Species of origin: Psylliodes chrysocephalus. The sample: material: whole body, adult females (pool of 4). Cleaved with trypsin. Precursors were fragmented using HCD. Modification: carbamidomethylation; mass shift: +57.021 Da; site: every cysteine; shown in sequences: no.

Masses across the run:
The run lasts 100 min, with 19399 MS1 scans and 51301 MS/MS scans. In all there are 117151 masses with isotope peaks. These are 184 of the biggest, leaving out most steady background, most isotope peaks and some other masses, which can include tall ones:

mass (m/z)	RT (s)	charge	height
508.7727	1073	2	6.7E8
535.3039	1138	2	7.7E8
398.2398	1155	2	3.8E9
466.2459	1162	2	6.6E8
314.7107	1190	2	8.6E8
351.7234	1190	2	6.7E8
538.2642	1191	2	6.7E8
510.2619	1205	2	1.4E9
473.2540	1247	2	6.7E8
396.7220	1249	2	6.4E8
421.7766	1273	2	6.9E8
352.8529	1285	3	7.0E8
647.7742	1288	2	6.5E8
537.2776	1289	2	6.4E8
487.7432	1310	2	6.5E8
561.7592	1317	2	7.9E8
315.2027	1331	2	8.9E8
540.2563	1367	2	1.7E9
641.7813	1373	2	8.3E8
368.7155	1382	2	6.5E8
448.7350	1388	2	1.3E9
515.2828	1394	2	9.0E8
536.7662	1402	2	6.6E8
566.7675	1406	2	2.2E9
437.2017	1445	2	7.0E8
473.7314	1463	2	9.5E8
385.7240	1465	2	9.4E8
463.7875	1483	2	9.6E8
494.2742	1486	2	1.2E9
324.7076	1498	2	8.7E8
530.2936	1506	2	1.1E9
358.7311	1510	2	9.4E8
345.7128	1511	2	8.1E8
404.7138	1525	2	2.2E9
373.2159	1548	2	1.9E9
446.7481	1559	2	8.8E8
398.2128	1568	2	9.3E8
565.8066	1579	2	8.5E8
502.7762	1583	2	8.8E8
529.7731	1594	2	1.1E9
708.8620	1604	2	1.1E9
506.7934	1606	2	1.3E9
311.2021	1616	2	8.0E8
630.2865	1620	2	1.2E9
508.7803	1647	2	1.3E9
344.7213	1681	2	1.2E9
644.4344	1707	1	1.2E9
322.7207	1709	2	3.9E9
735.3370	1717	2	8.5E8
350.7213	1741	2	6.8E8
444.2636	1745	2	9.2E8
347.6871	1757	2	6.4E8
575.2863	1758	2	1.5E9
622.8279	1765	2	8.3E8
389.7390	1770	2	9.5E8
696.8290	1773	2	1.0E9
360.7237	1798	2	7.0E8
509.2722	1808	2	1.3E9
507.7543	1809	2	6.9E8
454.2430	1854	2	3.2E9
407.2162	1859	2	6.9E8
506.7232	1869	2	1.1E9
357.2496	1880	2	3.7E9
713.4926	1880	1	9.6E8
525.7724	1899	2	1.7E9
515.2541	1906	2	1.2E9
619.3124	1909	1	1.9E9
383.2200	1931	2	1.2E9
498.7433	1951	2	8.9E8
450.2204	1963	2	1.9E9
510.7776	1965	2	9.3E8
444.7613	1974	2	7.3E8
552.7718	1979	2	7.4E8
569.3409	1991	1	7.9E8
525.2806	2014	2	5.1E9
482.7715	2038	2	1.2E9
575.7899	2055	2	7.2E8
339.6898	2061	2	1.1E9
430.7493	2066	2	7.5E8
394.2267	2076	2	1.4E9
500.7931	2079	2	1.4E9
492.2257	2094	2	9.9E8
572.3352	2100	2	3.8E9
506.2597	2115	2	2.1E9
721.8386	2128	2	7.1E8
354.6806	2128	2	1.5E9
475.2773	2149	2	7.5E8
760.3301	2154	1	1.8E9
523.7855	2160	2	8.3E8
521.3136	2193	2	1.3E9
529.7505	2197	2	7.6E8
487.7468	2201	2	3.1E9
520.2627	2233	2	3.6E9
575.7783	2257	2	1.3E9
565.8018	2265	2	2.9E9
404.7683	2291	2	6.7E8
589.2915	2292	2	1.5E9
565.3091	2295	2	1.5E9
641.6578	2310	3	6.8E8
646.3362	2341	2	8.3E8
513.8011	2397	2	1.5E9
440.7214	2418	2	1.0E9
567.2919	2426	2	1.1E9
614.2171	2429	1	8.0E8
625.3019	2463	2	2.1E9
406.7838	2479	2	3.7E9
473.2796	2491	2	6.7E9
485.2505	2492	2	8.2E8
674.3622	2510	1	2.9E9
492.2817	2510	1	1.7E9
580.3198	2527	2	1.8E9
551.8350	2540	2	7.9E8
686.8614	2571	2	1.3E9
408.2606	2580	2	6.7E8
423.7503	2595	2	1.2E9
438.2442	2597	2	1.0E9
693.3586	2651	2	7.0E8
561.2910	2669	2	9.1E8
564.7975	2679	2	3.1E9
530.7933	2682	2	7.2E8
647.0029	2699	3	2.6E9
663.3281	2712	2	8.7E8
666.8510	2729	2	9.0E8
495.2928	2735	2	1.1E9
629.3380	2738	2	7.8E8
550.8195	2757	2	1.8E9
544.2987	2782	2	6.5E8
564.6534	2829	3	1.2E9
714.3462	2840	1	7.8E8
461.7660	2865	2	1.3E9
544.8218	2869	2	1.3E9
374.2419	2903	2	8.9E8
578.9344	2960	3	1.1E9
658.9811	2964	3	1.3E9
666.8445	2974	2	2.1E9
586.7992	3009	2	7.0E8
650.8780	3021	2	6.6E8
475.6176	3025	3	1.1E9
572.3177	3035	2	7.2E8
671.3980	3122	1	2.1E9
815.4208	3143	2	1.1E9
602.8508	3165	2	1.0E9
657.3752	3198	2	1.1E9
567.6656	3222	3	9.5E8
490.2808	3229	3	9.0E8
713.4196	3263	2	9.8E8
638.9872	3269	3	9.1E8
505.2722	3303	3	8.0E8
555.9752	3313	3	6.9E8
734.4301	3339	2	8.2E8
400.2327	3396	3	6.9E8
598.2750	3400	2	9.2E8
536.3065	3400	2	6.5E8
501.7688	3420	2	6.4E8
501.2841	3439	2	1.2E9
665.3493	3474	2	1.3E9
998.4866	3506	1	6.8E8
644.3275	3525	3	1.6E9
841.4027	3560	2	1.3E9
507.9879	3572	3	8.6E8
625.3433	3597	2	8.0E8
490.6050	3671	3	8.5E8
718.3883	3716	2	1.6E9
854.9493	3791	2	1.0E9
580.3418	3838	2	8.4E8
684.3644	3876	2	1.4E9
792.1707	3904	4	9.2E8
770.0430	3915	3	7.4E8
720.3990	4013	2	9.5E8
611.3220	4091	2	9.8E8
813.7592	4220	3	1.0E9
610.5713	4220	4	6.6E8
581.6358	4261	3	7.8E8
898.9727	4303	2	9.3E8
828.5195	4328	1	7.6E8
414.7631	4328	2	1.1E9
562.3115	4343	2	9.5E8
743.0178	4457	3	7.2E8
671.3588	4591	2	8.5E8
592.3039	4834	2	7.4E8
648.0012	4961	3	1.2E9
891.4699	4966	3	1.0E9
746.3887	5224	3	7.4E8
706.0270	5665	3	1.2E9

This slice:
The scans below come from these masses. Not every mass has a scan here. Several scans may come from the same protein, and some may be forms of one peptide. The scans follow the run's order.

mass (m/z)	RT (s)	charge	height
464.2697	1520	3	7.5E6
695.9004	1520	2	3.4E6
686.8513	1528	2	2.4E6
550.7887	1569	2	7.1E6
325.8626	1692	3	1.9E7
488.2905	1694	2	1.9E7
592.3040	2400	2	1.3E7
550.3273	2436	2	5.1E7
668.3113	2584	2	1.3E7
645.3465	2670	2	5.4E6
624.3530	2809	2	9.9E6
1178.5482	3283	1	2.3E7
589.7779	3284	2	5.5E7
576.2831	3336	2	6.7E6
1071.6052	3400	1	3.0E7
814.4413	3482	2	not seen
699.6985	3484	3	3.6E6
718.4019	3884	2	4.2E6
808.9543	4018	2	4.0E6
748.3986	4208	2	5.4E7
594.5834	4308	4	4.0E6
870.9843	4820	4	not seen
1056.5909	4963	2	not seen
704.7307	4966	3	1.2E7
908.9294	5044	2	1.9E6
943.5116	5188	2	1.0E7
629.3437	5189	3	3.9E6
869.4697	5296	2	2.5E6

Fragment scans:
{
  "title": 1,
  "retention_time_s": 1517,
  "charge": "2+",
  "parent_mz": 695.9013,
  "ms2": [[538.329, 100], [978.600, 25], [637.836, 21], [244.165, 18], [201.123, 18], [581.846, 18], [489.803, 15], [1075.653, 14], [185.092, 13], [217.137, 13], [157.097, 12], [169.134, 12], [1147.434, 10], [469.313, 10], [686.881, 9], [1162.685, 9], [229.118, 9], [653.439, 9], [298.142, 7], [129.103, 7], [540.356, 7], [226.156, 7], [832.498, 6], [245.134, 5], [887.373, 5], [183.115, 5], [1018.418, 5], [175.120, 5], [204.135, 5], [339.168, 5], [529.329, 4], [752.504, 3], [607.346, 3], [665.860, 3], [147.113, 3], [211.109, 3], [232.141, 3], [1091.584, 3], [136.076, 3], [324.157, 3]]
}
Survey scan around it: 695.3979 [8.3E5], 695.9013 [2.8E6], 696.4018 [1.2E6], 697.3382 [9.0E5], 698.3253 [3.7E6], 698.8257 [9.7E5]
First choice: EVSPPEVIAPKPK (99%)
Source protein: NADH dehydrogenase [ubiquinone] 1 alpha subcomplex subunit 7 (PSYICH_LOCUS5800, A0A9P0CS29)
Interpreted peaks:
y1	147.113
y2	244.165
y4	469.313
y5	540.356
y6	653.439
y7	752.504
y9	978.600
y9²⁺	489.803
y10	1075.653
y10²⁺	538.329
y11	1162.685
y11²⁺	581.846
b2	229.118
y1-H2O	129.103
y2-H2O	226.156
y10-H2O²⁺	529.329
b2-H2O	211.109
b3-H2O	298.142
a2	201.123
int. SP-CO	157.097
int. SP	185.092
int. PPE	324.157
int. PPEVIA	607.346

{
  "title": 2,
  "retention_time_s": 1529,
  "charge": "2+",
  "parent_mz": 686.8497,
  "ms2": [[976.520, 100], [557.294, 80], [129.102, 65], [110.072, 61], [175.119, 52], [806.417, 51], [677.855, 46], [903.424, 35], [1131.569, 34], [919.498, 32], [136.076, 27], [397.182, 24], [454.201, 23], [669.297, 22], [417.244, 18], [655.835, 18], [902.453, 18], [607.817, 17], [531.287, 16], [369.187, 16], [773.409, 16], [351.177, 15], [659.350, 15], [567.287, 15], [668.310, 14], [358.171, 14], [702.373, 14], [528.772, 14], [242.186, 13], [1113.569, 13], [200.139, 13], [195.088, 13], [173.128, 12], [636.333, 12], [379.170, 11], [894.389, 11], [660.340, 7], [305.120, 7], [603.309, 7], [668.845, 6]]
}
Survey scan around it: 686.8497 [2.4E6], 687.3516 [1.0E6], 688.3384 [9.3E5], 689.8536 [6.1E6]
First choice: TGTHGIFQINER (99%)
Source protein: lysozyme (PSYICH_LOCUS7935, A0A9P0CW05)
Interpreted peaks:
y1	175.119
y4	531.287
y5	659.350
y6	806.417
y7	919.498
y8	976.520
y9	1113.569
y9²⁺	557.294
y10²⁺	607.817
y11²⁺	636.333
b4	397.182
b5	454.201
b6	567.287
b4-H2O	379.170
a4	369.187
int. HG	195.088
immonium H	110.072

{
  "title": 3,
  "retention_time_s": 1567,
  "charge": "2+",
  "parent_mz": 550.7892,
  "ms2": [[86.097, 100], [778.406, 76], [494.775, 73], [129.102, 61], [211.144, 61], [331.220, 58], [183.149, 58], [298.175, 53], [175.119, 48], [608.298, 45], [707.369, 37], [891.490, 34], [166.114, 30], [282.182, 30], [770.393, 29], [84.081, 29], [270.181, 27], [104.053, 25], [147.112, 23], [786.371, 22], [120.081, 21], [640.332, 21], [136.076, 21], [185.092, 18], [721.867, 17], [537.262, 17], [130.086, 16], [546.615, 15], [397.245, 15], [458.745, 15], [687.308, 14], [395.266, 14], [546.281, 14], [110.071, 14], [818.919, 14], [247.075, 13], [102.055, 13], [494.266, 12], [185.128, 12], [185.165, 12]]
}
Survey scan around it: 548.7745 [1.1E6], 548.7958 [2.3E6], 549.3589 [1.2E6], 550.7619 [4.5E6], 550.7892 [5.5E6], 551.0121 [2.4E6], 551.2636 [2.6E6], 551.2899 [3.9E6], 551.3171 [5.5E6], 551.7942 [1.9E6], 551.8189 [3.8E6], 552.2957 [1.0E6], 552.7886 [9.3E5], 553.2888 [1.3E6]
First choice: [+42.0106]-AAIVEEDRR (90%)
Source protein: Cyclic GMP-AMP synthase-like (PSYICH_LOCUS8690, A0A9P0CUJ5)
Interpreted peaks:
y1	175.119
y2	331.220
y7²⁺	458.745
y8²⁺	494.266
b2	185.092
b3	298.175
b4	397.245
y5-NH3	687.308
y6-NH3	786.371
a3	270.181
immonium L/I	86.097
immonium E	102.055
Probably co-isolated: IPIAVATSSSR, 2+, precursor 551.32. Ions: b2 211.144, b4 395.266, y5 537.262, y6 608.298, y7 707.369, y8 778.406, y9 891.490

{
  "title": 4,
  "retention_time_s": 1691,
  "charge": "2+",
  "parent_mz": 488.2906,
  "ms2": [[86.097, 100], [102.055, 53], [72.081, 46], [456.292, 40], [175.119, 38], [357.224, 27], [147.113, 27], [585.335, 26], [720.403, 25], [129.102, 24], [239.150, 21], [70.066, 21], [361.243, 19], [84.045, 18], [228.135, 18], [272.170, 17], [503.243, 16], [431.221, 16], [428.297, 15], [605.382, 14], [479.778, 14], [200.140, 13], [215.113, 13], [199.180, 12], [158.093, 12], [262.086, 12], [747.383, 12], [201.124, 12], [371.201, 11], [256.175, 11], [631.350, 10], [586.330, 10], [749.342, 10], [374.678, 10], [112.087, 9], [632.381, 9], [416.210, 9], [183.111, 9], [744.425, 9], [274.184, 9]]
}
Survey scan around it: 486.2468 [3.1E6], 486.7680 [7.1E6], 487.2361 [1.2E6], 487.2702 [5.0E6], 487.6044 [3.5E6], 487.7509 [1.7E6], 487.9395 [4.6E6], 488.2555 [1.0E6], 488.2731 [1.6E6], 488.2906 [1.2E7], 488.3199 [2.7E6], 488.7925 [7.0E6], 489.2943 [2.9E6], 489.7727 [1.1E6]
First choice: VRDFLLGR (98%)
Source protein: NADH dehydrogenase [ubiquinone] 1 alpha subcomplex subunit 7 (PSYICH_LOCUS5800, A0A9P0CS29)
Interpreted peaks:
y1	175.119
y5	605.382
y6	720.403
b2	256.175
b3	371.201
b5	631.350
y1-NH3	158.093
y2-NH3	215.113
b2-NH3	239.150
precursor-NH3²⁺	479.778
immonium V	72.081
immonium L/I	86.097
immonium R-NH3	112.087

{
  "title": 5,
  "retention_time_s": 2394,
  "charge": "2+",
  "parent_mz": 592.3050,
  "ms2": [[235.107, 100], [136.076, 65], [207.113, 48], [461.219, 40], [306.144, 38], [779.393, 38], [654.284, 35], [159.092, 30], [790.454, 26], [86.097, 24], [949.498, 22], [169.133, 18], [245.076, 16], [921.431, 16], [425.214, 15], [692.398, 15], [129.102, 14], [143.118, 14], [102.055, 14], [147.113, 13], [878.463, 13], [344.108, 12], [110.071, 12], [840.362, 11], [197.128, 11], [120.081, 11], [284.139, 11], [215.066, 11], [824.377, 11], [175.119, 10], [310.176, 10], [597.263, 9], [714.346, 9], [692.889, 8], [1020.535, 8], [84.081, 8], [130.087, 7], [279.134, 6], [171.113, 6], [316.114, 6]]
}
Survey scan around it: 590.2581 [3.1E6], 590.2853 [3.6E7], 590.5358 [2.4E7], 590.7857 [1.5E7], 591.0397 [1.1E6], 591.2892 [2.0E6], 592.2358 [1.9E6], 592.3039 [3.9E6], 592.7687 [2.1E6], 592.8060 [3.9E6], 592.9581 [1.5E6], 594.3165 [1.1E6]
First choice: YAAVGFDEALK (99%)
Source protein: Uncharacterized protein (PSYICH_LOCUS14317, A0A9P0GLI4)
Interpreted peaks:
y1	147.113
y7	779.393
y8	878.463
y9	949.498
y10	1020.535
b2	235.107
b3	306.144
y1-H2O	129.102
y1-NH3	130.087
a2	207.113
int. AV-CO	143.118
int. AV	171.113
int. DE	245.076
int. DEA	316.114
immonium K-NH3	84.081
immonium L/I	86.097
immonium E	102.055
immonium F	120.081
immonium Y	136.076

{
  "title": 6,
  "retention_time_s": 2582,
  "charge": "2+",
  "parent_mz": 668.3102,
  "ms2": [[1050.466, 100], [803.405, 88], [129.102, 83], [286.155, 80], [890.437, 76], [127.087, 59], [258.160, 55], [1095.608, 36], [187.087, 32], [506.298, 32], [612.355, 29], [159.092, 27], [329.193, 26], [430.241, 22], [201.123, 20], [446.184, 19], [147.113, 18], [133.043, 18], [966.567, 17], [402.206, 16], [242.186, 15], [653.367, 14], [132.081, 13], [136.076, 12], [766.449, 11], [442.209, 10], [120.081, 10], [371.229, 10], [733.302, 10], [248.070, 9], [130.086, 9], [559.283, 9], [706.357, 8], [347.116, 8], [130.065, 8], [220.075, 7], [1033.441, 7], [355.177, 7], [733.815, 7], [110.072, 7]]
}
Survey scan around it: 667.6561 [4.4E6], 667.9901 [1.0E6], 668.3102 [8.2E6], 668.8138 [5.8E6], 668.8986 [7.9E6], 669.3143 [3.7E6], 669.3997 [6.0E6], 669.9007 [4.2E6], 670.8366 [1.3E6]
First choice: VWCSPFETPGR (99%)
Source protein: lysozyme (PSYICH_LOCUS7935, A0A9P0CW05)
Interpreted peaks:
y3	329.193
y4	430.241
y5	559.283
y6	706.357
y7	803.405
y7²⁺	402.206
y8	890.437
y9	1050.466
b2	286.155
b3	446.184
y9-NH3	1033.441
a2	258.160
int. CS-CO	220.075
int. CS	248.070
int. WC	347.116
immonium F	120.081
immonium C(cam)	133.043
immonium W	159.092
Probably co-isolated: IKESLIFPYVK, 2+, precursor 668.90. Ions: y1 147.113, b2 242.186, b3 371.229, y4 506.298, y5 653.367, y6 766.449, y8 966.567, y9 1095.608

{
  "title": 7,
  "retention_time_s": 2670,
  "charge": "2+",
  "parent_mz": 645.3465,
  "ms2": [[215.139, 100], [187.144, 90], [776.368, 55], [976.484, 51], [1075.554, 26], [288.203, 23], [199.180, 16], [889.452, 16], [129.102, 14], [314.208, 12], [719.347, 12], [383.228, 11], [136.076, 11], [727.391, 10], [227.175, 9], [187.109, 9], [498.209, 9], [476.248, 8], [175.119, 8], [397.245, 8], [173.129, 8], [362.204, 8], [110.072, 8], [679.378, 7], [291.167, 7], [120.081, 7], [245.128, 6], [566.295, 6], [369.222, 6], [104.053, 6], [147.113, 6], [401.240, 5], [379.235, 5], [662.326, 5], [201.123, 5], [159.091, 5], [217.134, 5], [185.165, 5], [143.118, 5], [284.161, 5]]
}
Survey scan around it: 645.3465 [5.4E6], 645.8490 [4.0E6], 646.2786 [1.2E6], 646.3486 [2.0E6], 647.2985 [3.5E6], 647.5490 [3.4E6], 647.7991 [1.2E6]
First choice: TLVSLGGWNAGSK (99%)
Source protein: chitinase (PSYICH_LOCUS11737, A0A9P0CX17)
Interpreted peaks:
y1	147.113
y3	291.167
y4	362.204
y5	476.248
y6	662.326
y7	719.347
y8	776.368
y9	889.452
y10	976.484
y11	1075.554
b2	215.139
b3	314.208
b4	401.240
y1-H2O	129.102
b4-H2O	383.228
a2	187.144
int. SL-CO	173.129
int. VS	187.109
int. SL	201.123
immonium W	159.091

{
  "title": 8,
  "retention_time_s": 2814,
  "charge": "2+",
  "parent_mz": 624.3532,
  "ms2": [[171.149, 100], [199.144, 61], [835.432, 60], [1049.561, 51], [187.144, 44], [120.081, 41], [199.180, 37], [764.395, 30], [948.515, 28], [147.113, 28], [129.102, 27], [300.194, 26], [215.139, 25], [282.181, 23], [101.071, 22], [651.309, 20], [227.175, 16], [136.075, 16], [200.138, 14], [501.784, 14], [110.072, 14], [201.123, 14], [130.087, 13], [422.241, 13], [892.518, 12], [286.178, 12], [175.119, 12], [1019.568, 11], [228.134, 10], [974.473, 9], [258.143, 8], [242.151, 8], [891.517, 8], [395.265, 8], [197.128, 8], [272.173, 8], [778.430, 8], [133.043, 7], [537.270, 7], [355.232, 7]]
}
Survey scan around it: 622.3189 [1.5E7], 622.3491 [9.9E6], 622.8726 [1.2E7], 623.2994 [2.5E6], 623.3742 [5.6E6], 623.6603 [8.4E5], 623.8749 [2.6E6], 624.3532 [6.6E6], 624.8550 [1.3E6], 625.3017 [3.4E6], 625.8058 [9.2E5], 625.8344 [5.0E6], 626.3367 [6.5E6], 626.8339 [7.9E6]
First choice: VVTLALNDFQK (99%)
Source protein: Cyclic GMP-AMP synthase-like (PSYICH_LOCUS8690, A0A9P0CUJ5)
Interpreted peaks:
y1	147.113
y3	422.241
y4	537.270
y5	651.309
y6	764.395
y7	835.432
y8	948.515
y9	1049.561
b2	199.144
b3	300.194
y1-H2O	129.102
y1-NH3	130.087
y2-NH3	258.143
b3-H2O	282.181
b4-H2O	395.265
a2	171.149
int. TL-CO	187.144
int. TL-H2O	197.128
int. LN-CO	200.138
int. VT	201.123
int. TL	215.139
int. LN	228.134
int. TLA	286.178
immonium Q	101.071
immonium F	120.081

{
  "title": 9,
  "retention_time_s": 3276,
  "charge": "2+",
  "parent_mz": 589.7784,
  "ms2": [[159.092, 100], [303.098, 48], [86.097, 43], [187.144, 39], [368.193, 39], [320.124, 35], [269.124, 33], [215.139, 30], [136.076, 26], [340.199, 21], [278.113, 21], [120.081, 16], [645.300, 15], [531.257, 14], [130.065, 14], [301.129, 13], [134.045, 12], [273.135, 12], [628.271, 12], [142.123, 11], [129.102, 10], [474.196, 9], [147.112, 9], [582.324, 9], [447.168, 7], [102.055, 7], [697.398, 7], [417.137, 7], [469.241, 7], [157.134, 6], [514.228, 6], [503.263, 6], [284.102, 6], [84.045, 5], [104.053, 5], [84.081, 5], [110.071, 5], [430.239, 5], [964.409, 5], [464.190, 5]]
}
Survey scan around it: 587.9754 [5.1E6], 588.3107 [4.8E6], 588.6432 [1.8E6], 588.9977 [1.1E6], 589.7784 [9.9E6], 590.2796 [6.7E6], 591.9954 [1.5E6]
First choice: ITPGNVYNWD (90%)
Source protein: NADH dehydrogenase [ubiquinone] 1 alpha subcomplex subunit 7 (PSYICH_LOCUS5800, A0A9P0CS29)
Interpreted peaks:
y1	134.045
y2	320.124
y8	964.409
b2	215.139
b6	582.324
y3-NH3	417.137
a2	187.144
int. PGN	269.124
int. NW-CO	273.135
int. YN	278.113
int. NW	301.129
int. PGNV	368.193
int. YNW	464.190
int. PGNVY	531.257
int. PGNVYN	645.300
immonium L/I	86.097
immonium Y	136.076
immonium W	159.092

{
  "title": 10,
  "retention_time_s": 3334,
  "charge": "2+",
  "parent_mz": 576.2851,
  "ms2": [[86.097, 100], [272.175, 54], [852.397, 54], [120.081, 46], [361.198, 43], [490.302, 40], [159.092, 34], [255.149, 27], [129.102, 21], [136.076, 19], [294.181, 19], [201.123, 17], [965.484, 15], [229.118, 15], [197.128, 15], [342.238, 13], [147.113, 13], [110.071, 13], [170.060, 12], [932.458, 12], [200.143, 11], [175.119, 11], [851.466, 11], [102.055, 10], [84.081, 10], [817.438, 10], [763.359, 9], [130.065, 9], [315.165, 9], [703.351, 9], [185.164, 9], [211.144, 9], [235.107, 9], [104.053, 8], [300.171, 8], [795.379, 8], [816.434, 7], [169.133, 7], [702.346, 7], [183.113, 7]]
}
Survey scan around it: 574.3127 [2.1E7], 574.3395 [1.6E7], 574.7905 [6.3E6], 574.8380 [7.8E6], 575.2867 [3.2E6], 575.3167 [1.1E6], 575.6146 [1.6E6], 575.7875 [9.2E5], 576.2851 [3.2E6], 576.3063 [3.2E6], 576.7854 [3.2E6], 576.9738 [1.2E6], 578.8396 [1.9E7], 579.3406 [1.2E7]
First choice: WLGGVYDWR (99%)
Source protein: C-type lectin domain-containing protein (PSYICH_LOCUS5205, A0A9P0CM77)
Interpreted peaks:
y1	175.119
y2	361.198
y6	795.379
y7	852.397
y8	965.484
b2	300.171
a2	272.175
immonium L/I	86.097
immonium Y	136.076
immonium W	159.092

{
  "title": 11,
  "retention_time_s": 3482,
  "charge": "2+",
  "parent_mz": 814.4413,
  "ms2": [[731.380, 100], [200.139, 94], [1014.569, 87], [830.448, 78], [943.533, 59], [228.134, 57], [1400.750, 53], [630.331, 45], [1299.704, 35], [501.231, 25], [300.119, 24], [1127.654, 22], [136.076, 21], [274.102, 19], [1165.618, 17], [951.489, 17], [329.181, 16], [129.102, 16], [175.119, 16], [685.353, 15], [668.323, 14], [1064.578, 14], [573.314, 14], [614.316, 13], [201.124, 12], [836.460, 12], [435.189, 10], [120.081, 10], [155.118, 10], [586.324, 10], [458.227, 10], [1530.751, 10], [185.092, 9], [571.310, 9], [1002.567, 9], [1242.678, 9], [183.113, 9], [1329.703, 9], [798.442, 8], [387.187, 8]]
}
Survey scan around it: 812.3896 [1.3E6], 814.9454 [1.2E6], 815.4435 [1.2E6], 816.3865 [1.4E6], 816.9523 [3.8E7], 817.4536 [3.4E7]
First choice: NITGDIALVTGGGGGLGR (99%)
Source protein: Uncharacterized protein (PSYICH_LOCUS14317, A0A9P0GLI4)
Interpreted peaks:
y1	175.119
y7	573.314
y8	630.331
y9	731.380
y10	830.448
y11	943.533
y12	1014.569
y13	1127.654
y14	1242.678
y15	1299.704
y16	1400.750
b2	228.134
b3	329.181
b5	501.231
b6	614.316
b7	685.353
b8	798.442
b7-NH3	668.323
a2	200.139
a6	586.324
int. VT-H2O	183.113
int. VT	201.124
int. TGD	274.102
int. ITGD	387.187

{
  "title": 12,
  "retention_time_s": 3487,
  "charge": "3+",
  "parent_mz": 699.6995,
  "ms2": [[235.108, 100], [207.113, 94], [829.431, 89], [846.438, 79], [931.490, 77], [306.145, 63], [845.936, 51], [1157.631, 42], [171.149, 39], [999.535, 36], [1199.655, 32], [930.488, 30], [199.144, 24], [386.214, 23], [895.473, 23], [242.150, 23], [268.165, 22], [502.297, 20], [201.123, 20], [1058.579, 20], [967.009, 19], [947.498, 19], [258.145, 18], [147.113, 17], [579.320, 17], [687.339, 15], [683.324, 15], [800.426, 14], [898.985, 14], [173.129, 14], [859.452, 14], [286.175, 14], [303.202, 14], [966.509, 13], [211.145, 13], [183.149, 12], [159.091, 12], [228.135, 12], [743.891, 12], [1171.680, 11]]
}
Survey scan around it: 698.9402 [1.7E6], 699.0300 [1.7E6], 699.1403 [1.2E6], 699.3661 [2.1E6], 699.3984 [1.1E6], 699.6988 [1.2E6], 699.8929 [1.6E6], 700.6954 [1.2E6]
First choice: YAAVGFDEALKAELDAQGVK at M+2 (99%)
Source protein: Uncharacterized protein (PSYICH_LOCUS14317, A0A9P0GLI4)
Interpreted peaks:
y1	147.113
y3	303.202
y5	502.297
y8	859.452
y9	930.488
y10	1058.579
y14²⁺	743.891
y16²⁺	845.936
y17²⁺	895.473
y19²⁺	966.509
b2	235.108
b3	306.145
y3-NH3	286.175
a2	207.113
int. AVG	228.135
int. AAV	242.150
y16²⁺ isotope	846.438
y9 isotope	931.490
y19²⁺ isotope	967.009

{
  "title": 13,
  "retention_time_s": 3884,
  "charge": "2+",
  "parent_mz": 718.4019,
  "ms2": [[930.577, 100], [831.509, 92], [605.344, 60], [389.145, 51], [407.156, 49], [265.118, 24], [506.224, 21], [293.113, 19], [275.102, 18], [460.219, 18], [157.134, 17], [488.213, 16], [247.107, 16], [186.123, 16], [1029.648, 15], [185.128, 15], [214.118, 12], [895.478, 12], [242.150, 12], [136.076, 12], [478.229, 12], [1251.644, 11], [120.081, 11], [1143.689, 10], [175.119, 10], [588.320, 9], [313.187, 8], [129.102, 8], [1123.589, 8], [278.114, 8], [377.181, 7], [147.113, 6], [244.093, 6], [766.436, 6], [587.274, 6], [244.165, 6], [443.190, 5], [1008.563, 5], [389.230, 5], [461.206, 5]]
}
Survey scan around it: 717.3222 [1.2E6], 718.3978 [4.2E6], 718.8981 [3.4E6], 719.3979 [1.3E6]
First choice: EYNVVILPGYLR (99%)
Source protein: Uncharacterized protein (PSYICH_LOCUS14317, A0A9P0GLI4)
Interpreted peaks:
y1	175.119
y5	605.344
y7	831.509
y8	930.577
y9	1029.648
y10	1143.689
b2	293.113
b3	407.156
b4	506.224
y5-NH3	588.320
b2-H2O	275.102
b3-H2O	389.145
b4-H2O	488.213
a2	265.118
a4	478.229
int. NV-CO	186.123
int. NV	214.118
int. YN	278.114
int. NVV	313.187
int. YNV	377.181
immonium Y	136.076

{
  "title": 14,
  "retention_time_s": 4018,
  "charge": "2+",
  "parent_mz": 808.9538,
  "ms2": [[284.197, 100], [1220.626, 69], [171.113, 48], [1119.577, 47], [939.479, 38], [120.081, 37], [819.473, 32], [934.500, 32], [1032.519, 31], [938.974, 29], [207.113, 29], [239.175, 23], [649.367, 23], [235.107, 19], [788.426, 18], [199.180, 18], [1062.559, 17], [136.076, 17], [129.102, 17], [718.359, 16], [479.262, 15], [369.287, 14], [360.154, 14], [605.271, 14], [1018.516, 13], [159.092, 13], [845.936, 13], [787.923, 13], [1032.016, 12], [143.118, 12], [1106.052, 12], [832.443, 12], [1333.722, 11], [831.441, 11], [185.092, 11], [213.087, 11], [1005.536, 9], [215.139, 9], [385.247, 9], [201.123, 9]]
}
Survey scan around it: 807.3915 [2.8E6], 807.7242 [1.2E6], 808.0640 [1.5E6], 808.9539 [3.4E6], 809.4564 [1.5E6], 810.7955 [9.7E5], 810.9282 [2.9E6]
First choice: VALITGGAN[+0.9840]GIGLNFAK (99%)
Source protein: 15-hydroxyprostaglandin dehydrogenase [NAD(+)]-like (PSYICH_LOCUS15157, A0A9P0GGX6)
Interpreted peaks:
y4	479.262
y6	649.367
y8	819.473
y9	934.500
y10	1005.536
y11	1062.559
y12	1119.577
y13	1220.626
y14	1333.722
b2	171.113
b3	284.197
y1-H2O	129.102
y2-NH3	201.123
a2	143.118
int. IT	215.139
int. LITG	385.247
immonium F	120.081

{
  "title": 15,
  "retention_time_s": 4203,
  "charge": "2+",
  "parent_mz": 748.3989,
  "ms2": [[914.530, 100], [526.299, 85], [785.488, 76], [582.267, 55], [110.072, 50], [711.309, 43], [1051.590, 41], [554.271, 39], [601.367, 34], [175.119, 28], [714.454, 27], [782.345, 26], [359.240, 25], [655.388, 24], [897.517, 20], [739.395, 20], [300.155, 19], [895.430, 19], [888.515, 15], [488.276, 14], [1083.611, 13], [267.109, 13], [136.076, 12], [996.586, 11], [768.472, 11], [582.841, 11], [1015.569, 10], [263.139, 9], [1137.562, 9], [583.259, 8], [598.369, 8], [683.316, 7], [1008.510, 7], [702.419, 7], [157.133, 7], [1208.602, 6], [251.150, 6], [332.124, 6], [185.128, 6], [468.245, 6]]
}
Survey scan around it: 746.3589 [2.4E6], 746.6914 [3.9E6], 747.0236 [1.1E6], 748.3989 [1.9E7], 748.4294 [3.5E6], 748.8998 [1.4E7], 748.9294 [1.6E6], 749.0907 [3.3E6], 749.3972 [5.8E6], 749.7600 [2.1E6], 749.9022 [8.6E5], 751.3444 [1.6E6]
First choice: unassigned
A peptide near this m/z would explain some peaks: ALDLSVEIGPLGGVR, 2+, precursor 748.43. Ions: y1 175.119, b2 185.128, b3 300.155, y6 598.369, y7 655.388, y8 768.472, y9 897.517, y10 996.586, y11 1083.611

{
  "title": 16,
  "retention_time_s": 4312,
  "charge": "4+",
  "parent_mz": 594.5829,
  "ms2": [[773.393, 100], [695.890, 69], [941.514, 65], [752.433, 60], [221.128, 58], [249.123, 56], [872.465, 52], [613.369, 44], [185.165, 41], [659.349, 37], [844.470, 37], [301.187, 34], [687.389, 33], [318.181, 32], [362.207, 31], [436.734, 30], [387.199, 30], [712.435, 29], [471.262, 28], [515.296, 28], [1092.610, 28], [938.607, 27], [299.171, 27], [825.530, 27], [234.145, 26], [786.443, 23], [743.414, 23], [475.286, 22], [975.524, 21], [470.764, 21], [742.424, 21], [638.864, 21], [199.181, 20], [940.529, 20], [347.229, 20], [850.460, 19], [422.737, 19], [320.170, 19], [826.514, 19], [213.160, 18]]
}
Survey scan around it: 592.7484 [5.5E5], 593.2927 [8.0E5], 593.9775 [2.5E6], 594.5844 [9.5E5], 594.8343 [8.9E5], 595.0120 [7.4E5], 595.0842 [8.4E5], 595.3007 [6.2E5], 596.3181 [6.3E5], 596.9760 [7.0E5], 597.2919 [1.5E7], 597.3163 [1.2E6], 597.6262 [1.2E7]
First choice: YRPLENVLNAINKDFIQLSK (99%)
Source protein: Cyclic GMP-AMP synthase-like (PSYICH_LOCUS8690, A0A9P0CUJ5)
Interpreted peaks:
y2	234.145
y3	347.229
y4	475.286
y7	850.460
y9	1092.610
y11²⁺	638.864
y12²⁺	695.890
y13²⁺	752.433
b2	320.170
b5	659.349
b6	773.393
b6²⁺	387.199
b7	872.465
b7²⁺	436.734
y13-H2O²⁺	743.414
a7	844.470
int. VL-CO	185.165
int. VL	213.160
int. LNA	299.171

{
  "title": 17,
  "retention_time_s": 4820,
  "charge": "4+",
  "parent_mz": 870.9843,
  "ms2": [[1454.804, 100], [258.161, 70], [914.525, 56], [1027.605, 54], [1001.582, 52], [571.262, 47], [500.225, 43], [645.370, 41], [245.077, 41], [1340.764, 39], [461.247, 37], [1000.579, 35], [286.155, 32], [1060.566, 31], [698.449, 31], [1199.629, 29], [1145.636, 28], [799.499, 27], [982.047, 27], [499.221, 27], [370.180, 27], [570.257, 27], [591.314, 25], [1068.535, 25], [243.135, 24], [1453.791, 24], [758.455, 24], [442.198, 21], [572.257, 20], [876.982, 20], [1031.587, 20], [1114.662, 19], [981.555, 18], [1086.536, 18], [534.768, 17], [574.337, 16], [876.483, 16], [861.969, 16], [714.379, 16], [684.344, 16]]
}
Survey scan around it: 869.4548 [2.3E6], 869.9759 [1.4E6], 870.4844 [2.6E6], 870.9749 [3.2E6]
First choice: KTQQEVGDVTILLNNAGVVSGQSLLDTPDILIK at M+2 (55%)
Source protein: Uncharacterized protein (PSYICH_LOCUS14317, A0A9P0GLI4), if the peptide is right
Interpreted peaks:
y6	698.449
y7	799.499
y8	914.525
y9	1027.605
b6	714.379
b10	1086.536
b11	1199.629
b10-H2O	1068.535
b10-H2O²⁺	534.768
b11-H2O²⁺	591.314
b19-H2O²⁺	981.555
b19-NH3²⁺	982.047

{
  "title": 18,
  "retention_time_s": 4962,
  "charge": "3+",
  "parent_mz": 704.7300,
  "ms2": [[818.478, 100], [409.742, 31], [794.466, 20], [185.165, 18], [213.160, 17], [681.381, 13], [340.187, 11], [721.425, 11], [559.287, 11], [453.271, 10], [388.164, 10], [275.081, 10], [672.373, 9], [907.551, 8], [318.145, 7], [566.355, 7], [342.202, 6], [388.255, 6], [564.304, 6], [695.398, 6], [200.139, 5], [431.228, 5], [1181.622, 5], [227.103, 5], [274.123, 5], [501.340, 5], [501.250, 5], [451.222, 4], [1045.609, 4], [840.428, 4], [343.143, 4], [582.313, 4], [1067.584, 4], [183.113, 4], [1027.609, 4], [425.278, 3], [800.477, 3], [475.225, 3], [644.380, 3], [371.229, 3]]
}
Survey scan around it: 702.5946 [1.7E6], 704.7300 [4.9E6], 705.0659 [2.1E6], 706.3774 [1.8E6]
First choice: LVEPELILCNIPGYLQLK (99%)
Source protein: Cyclic GMP-AMP synthase-like (PSYICH_LOCUS8690, A0A9P0CUJ5)
Interpreted peaks:
y3	388.255
y4	501.340
y6	721.425
y7	818.478
y7²⁺	409.742
y9	1045.609
b2	213.160
b3	342.202
b6	681.381
b7	794.466
b8	907.551
b9	1067.584
b10	1181.622
y3-NH3	371.229
a2	185.165
int. EP	227.103
int. LC	274.123
int. CN	275.081
int. PGY	318.145
int. PEL	340.187
int. LCN	388.164
int. IPGY	431.228
int. PELI	453.271
int. ILCN	501.250
int. PGYLQ	559.287
int. PELIL	566.355
int. PGYLQL	672.373

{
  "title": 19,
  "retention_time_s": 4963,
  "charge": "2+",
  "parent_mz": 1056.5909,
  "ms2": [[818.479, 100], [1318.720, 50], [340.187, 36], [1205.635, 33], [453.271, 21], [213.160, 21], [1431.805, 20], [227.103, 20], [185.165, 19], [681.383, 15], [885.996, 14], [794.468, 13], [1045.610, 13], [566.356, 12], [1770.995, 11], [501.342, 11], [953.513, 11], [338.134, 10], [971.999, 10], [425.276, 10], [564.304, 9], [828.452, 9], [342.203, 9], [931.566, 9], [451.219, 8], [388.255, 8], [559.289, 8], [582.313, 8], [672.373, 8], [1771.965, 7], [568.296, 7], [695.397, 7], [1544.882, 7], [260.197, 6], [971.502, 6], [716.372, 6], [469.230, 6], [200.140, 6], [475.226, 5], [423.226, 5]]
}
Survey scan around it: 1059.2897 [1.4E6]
The same neutral mass as scan 18, at another charge and at about the same time. Recurring here: scan 18's b2, b3, b6, b7, y3, y4, y7 and y9.
First choice: LVEPELILCNIPGYLQLK (99%)
Source protein: Cyclic GMP-AMP synthase-like (PSYICH_LOCUS8690, A0A9P0CUJ5)
Interpreted peaks:
y2	260.197
y3	388.255
y4	501.342
y7	818.479
y8	931.566
y9	1045.610
y10	1205.635
y11	1318.720
y12	1431.805
y13	1544.882
y15	1770.995
y15²⁺	885.996
b2	213.160
b3	342.203
b5	568.296
b6	681.383
b7	794.468
a2	185.165
int. EP	227.103
int. PEL	340.187
int. PELI	453.271
int. EPEL	469.230
int. PGYLQ	559.289
int. PELIL	566.356
int. PGYLQL	672.373

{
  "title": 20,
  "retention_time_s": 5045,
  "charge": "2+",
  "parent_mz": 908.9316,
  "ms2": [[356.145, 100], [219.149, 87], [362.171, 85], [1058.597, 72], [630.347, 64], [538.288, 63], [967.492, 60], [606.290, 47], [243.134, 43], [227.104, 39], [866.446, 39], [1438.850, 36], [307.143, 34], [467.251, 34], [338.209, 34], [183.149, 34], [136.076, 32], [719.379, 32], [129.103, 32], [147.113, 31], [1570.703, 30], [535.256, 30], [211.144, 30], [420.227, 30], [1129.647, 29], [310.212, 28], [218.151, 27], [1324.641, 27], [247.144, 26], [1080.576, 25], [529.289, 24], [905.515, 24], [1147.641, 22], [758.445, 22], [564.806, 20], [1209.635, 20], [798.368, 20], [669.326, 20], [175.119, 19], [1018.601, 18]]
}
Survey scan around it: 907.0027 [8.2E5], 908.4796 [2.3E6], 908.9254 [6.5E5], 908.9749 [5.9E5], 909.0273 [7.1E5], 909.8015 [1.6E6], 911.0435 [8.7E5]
First choice: VFDMDELTFIADLCK (99%)
Source protein: Aminotransferase class I/classII large domain-containing protein (PSYICH_LOCUS2554, A0A9P0CKZ5)
Interpreted peaks:
y1	147.113
y2	307.143
y3	420.227
y4	535.256
y5	606.290
y6	719.379
y7	866.446
y8	967.492
y9	1080.576
y11	1324.641
y13	1570.703
b2	247.144
b3	362.171
y1-H2O	129.103
a2	219.149
int. EL	243.134

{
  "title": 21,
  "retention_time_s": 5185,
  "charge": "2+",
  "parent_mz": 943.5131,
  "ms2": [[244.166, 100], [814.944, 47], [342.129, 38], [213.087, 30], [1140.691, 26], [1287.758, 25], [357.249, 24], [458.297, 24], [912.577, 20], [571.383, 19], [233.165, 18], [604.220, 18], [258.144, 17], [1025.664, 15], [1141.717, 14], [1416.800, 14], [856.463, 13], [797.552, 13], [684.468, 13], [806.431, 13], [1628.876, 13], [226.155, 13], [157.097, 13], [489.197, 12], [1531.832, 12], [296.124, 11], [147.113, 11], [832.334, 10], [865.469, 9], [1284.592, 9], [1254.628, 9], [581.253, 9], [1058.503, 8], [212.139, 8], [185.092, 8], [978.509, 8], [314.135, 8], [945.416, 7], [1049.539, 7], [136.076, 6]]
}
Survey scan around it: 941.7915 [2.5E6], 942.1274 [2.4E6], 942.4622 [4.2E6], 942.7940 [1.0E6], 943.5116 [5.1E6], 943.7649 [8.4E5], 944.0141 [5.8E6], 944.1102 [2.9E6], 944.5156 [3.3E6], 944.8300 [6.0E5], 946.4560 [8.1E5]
First choice: VGTPDEFDLDLLLTLPK (99%)
Source protein: Cyclic GMP-AMP synthase-like (PSYICH_LOCUS8690, A0A9P0CUJ5)
Interpreted peaks:
y1	147.113
y2	244.166
y3	357.249
y4	458.297
y5	571.383
y6	684.468
y7	797.552
y8	912.577
y9	1025.664
y10	1140.691
y11	1287.758
y12	1416.800
y13	1531.832
y14	1628.876
y14²⁺	814.944
y15²⁺	865.469
b2	157.097
b3	258.144
y2-H2O	226.155
y14-NH3²⁺	806.431
y15-H2O²⁺	856.463
b6-H2O	581.253
int. PD-CO	185.092
int. PD	213.087
int. TPD-H2O	296.124
int. TPD	314.135
int. PDE	342.129
int. PDEF	489.197

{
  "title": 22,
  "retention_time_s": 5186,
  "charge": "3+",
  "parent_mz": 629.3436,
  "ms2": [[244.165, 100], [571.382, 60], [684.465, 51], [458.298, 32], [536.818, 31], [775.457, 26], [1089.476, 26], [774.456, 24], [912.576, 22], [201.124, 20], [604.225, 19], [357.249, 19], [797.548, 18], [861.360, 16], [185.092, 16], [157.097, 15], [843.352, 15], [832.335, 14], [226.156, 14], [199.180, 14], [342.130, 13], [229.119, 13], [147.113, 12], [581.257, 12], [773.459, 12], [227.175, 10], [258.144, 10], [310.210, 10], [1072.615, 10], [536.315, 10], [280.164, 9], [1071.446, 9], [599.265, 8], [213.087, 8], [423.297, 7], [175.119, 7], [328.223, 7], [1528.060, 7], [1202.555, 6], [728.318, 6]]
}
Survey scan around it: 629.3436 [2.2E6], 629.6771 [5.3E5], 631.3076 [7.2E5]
Same neutral mass as scan 21, in a different charge state and at about the same time. The peaks in common include scan 21's y1, y2, y3, y4, y5, y6, y7 and y8.
First choice: VGTPDEFDLDLLLTLPK (99%)
Source protein: Cyclic GMP-AMP synthase-like (PSYICH_LOCUS8690, A0A9P0CUJ5)
Interpreted peaks:
y1	147.113
y2	244.165
y3	357.249
y4	458.298
y5	571.382
y6	684.465
y7	797.548
y8	912.576
b2	157.097
b3	258.144
b6	599.265
b8	861.360
b10	1089.476
b11	1202.555
y2-H2O	226.156
b6-H2O	581.257
b7-H2O	728.318
b8-H2O	843.352
int. PD-CO	185.092
int. LL-CO	199.180
int. DL-CO	201.124
int. PD	213.087
int. LL	227.175
int. DL	229.119
int. LLT-H2O	310.210
int. LLT	328.223
int. PDE	342.130
int. PDEFD	604.225

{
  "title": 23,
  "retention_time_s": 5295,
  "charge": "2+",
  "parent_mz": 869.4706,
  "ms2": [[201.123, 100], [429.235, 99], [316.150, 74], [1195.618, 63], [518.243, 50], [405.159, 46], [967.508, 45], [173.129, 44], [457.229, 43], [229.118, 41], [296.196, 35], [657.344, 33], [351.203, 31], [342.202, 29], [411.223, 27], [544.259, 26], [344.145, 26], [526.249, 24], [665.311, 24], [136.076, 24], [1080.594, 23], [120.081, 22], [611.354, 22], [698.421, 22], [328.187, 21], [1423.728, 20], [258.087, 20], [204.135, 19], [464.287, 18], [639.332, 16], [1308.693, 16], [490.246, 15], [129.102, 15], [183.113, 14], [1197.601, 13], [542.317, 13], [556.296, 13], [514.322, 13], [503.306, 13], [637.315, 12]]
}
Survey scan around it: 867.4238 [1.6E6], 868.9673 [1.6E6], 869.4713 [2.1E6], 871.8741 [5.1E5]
First choice: ISLDIDLVPCFLFGK at M+1 (99%)
Source protein: Cyclic GMP-AMP synthase-like (PSYICH_LOCUS8690, A0A9P0CUJ5)
Interpreted peaks:
y2	204.135
y3	351.203
y4	464.287
y5	611.354
y8	967.508
y9	1080.594
y10	1195.618
y11	1308.693
y12	1423.728
b2	201.123
b4	429.235
b5	542.317
b6	657.344
y1-H2O	129.102
b2-H2O	183.113
b3-H2O	296.196
b4-H2O	411.223
b6-H2O	639.332
a2	173.129
a5	514.322
int. LD	229.118
int. SLD	316.150
int. DLV	328.187
int. LDI	342.202
int. DID	344.145
int. PCF	405.159
int. LDID	457.229
int. PCFL	518.243
int. PCFLF	665.311
immonium F	120.081

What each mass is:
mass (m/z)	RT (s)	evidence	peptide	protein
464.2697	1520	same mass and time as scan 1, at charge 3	EVSPPEVIAPKPK	NADH dehydrogenase [ubiquinone] 1 alpha subcomplex subunit 7 (A0A9P0CS29)
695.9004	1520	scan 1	EVSPPEVIAPKPK	NADH dehydrogenase [ubiquinone] 1 alpha subcomplex subunit 7 (A0A9P0CS29)
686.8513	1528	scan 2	TGTHGIFQINER	lysozyme (A0A9P0CW05)
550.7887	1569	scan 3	[+42.0106]-AAIVEEDRR	Cyclic GMP-AMP synthase-like (A0A9P0CUJ5)
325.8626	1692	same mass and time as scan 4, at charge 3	VRDFLLGR	NADH dehydrogenase [ubiquinone] 1 alpha subcomplex subunit 7 (A0A9P0CS29)
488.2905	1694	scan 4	VRDFLLGR	NADH dehydrogenase [ubiquinone] 1 alpha subcomplex subunit 7 (A0A9P0CS29)
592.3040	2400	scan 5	YAAVGFDEALK	Uncharacterized protein (A0A9P0GLI4)
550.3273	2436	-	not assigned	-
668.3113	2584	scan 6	VWCSPFETPGR	lysozyme (A0A9P0CW05)
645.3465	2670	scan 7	TLVSLGGWNAGSK	chitinase (A0A9P0CX17)
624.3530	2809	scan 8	VVTLALNDFQK	Cyclic GMP-AMP synthase-like (A0A9P0CUJ5)
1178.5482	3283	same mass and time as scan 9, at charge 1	ITPGNVYNWD	NADH dehydrogenase [ubiquinone] 1 alpha subcomplex subunit 7 (A0A9P0CS29)
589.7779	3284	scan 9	ITPGNVYNWD	NADH dehydrogenase [ubiquinone] 1 alpha subcomplex subunit 7 (A0A9P0CS29)
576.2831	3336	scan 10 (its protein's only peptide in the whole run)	WLGGVYDWR	C-type lectin domain-containing protein (A0A9P0CM77) (rests on one peptide)
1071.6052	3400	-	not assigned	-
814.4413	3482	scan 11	NITGDIALVTGGGGGLGR	Uncharacterized protein (A0A9P0GLI4)
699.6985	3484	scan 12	YAAVGFDEALKAELDAQGVK at M+2	Uncharacterized protein (A0A9P0GLI4)
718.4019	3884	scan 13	EYNVVILPGYLR	Uncharacterized protein (A0A9P0GLI4)
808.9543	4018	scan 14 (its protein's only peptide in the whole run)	VALITGGAN[+0.9840]GIGLNFAK	15-hydroxyprostaglandin dehydrogenase [NAD(+)]-like (A0A9P0GGX6) (rests on one peptide)
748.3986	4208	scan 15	not assigned	-
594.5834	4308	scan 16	YRPLENVLNAINKDFIQLSK	Cyclic GMP-AMP synthase-like (A0A9P0CUJ5)
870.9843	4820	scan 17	KTQQEVGDVTILLNNAGVVSGQSLLDTPDILIK at M+2 (uncertain)	Uncharacterized protein (A0A9P0GLI4), if the peptide is right
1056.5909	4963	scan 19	LVEPELILCNIPGYLQLK	Cyclic GMP-AMP synthase-like (A0A9P0CUJ5)
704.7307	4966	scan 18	LVEPELILCNIPGYLQLK	Cyclic GMP-AMP synthase-like (A0A9P0CUJ5)
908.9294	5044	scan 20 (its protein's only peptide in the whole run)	VFDMDELTFIADLCK	Aminotransferase class I/classII large domain-containing protein (A0A9P0CKZ5) (rests on one peptide)
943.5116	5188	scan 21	VGTPDEFDLDLLLTLPK	Cyclic GMP-AMP synthase-like (A0A9P0CUJ5)
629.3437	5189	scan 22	VGTPDEFDLDLLLTLPK	Cyclic GMP-AMP synthase-like (A0A9P0CUJ5)
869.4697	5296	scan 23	ISLDIDLVPCFLFGK at M+1	Cyclic GMP-AMP synthase-like (A0A9P0CUJ5)

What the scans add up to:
- Scans 1, 4 and 9: 3 peptides of NADH dehydrogenase [ubiquinone] 1 alpha subcomplex subunit 7 (PSYICH_LOCUS5800, A0A9P0CS29). These scans cover residues 19-26, 69-81 and 95-104 of its 104 residues.
- Scans 2 and 6: 2 peptides of lysozyme (PSYICH_LOCUS7935, A0A9P0CW05). These scans cover residues 63-85 of its 144 residues.
- Scans 3, 8, 16, 18, 19, 21, 22 and 23: 6 peptides of Cyclic GMP-AMP synthase-like (PSYICH_LOCUS8690, A0A9P0CUJ5). These scans cover residues 2-10, 12-31, 78-112, 156-166 and 204-218 of its 479 residues.
- Scans 5, 11, 12 and 13: 4 peptides of Uncharacterized protein (PSYICH_LOCUS14317, A0A9P0GLI4). These scans cover residues 48-65, 205-224 and 269-280 of its 350 residues. Scan 17 may belong here too.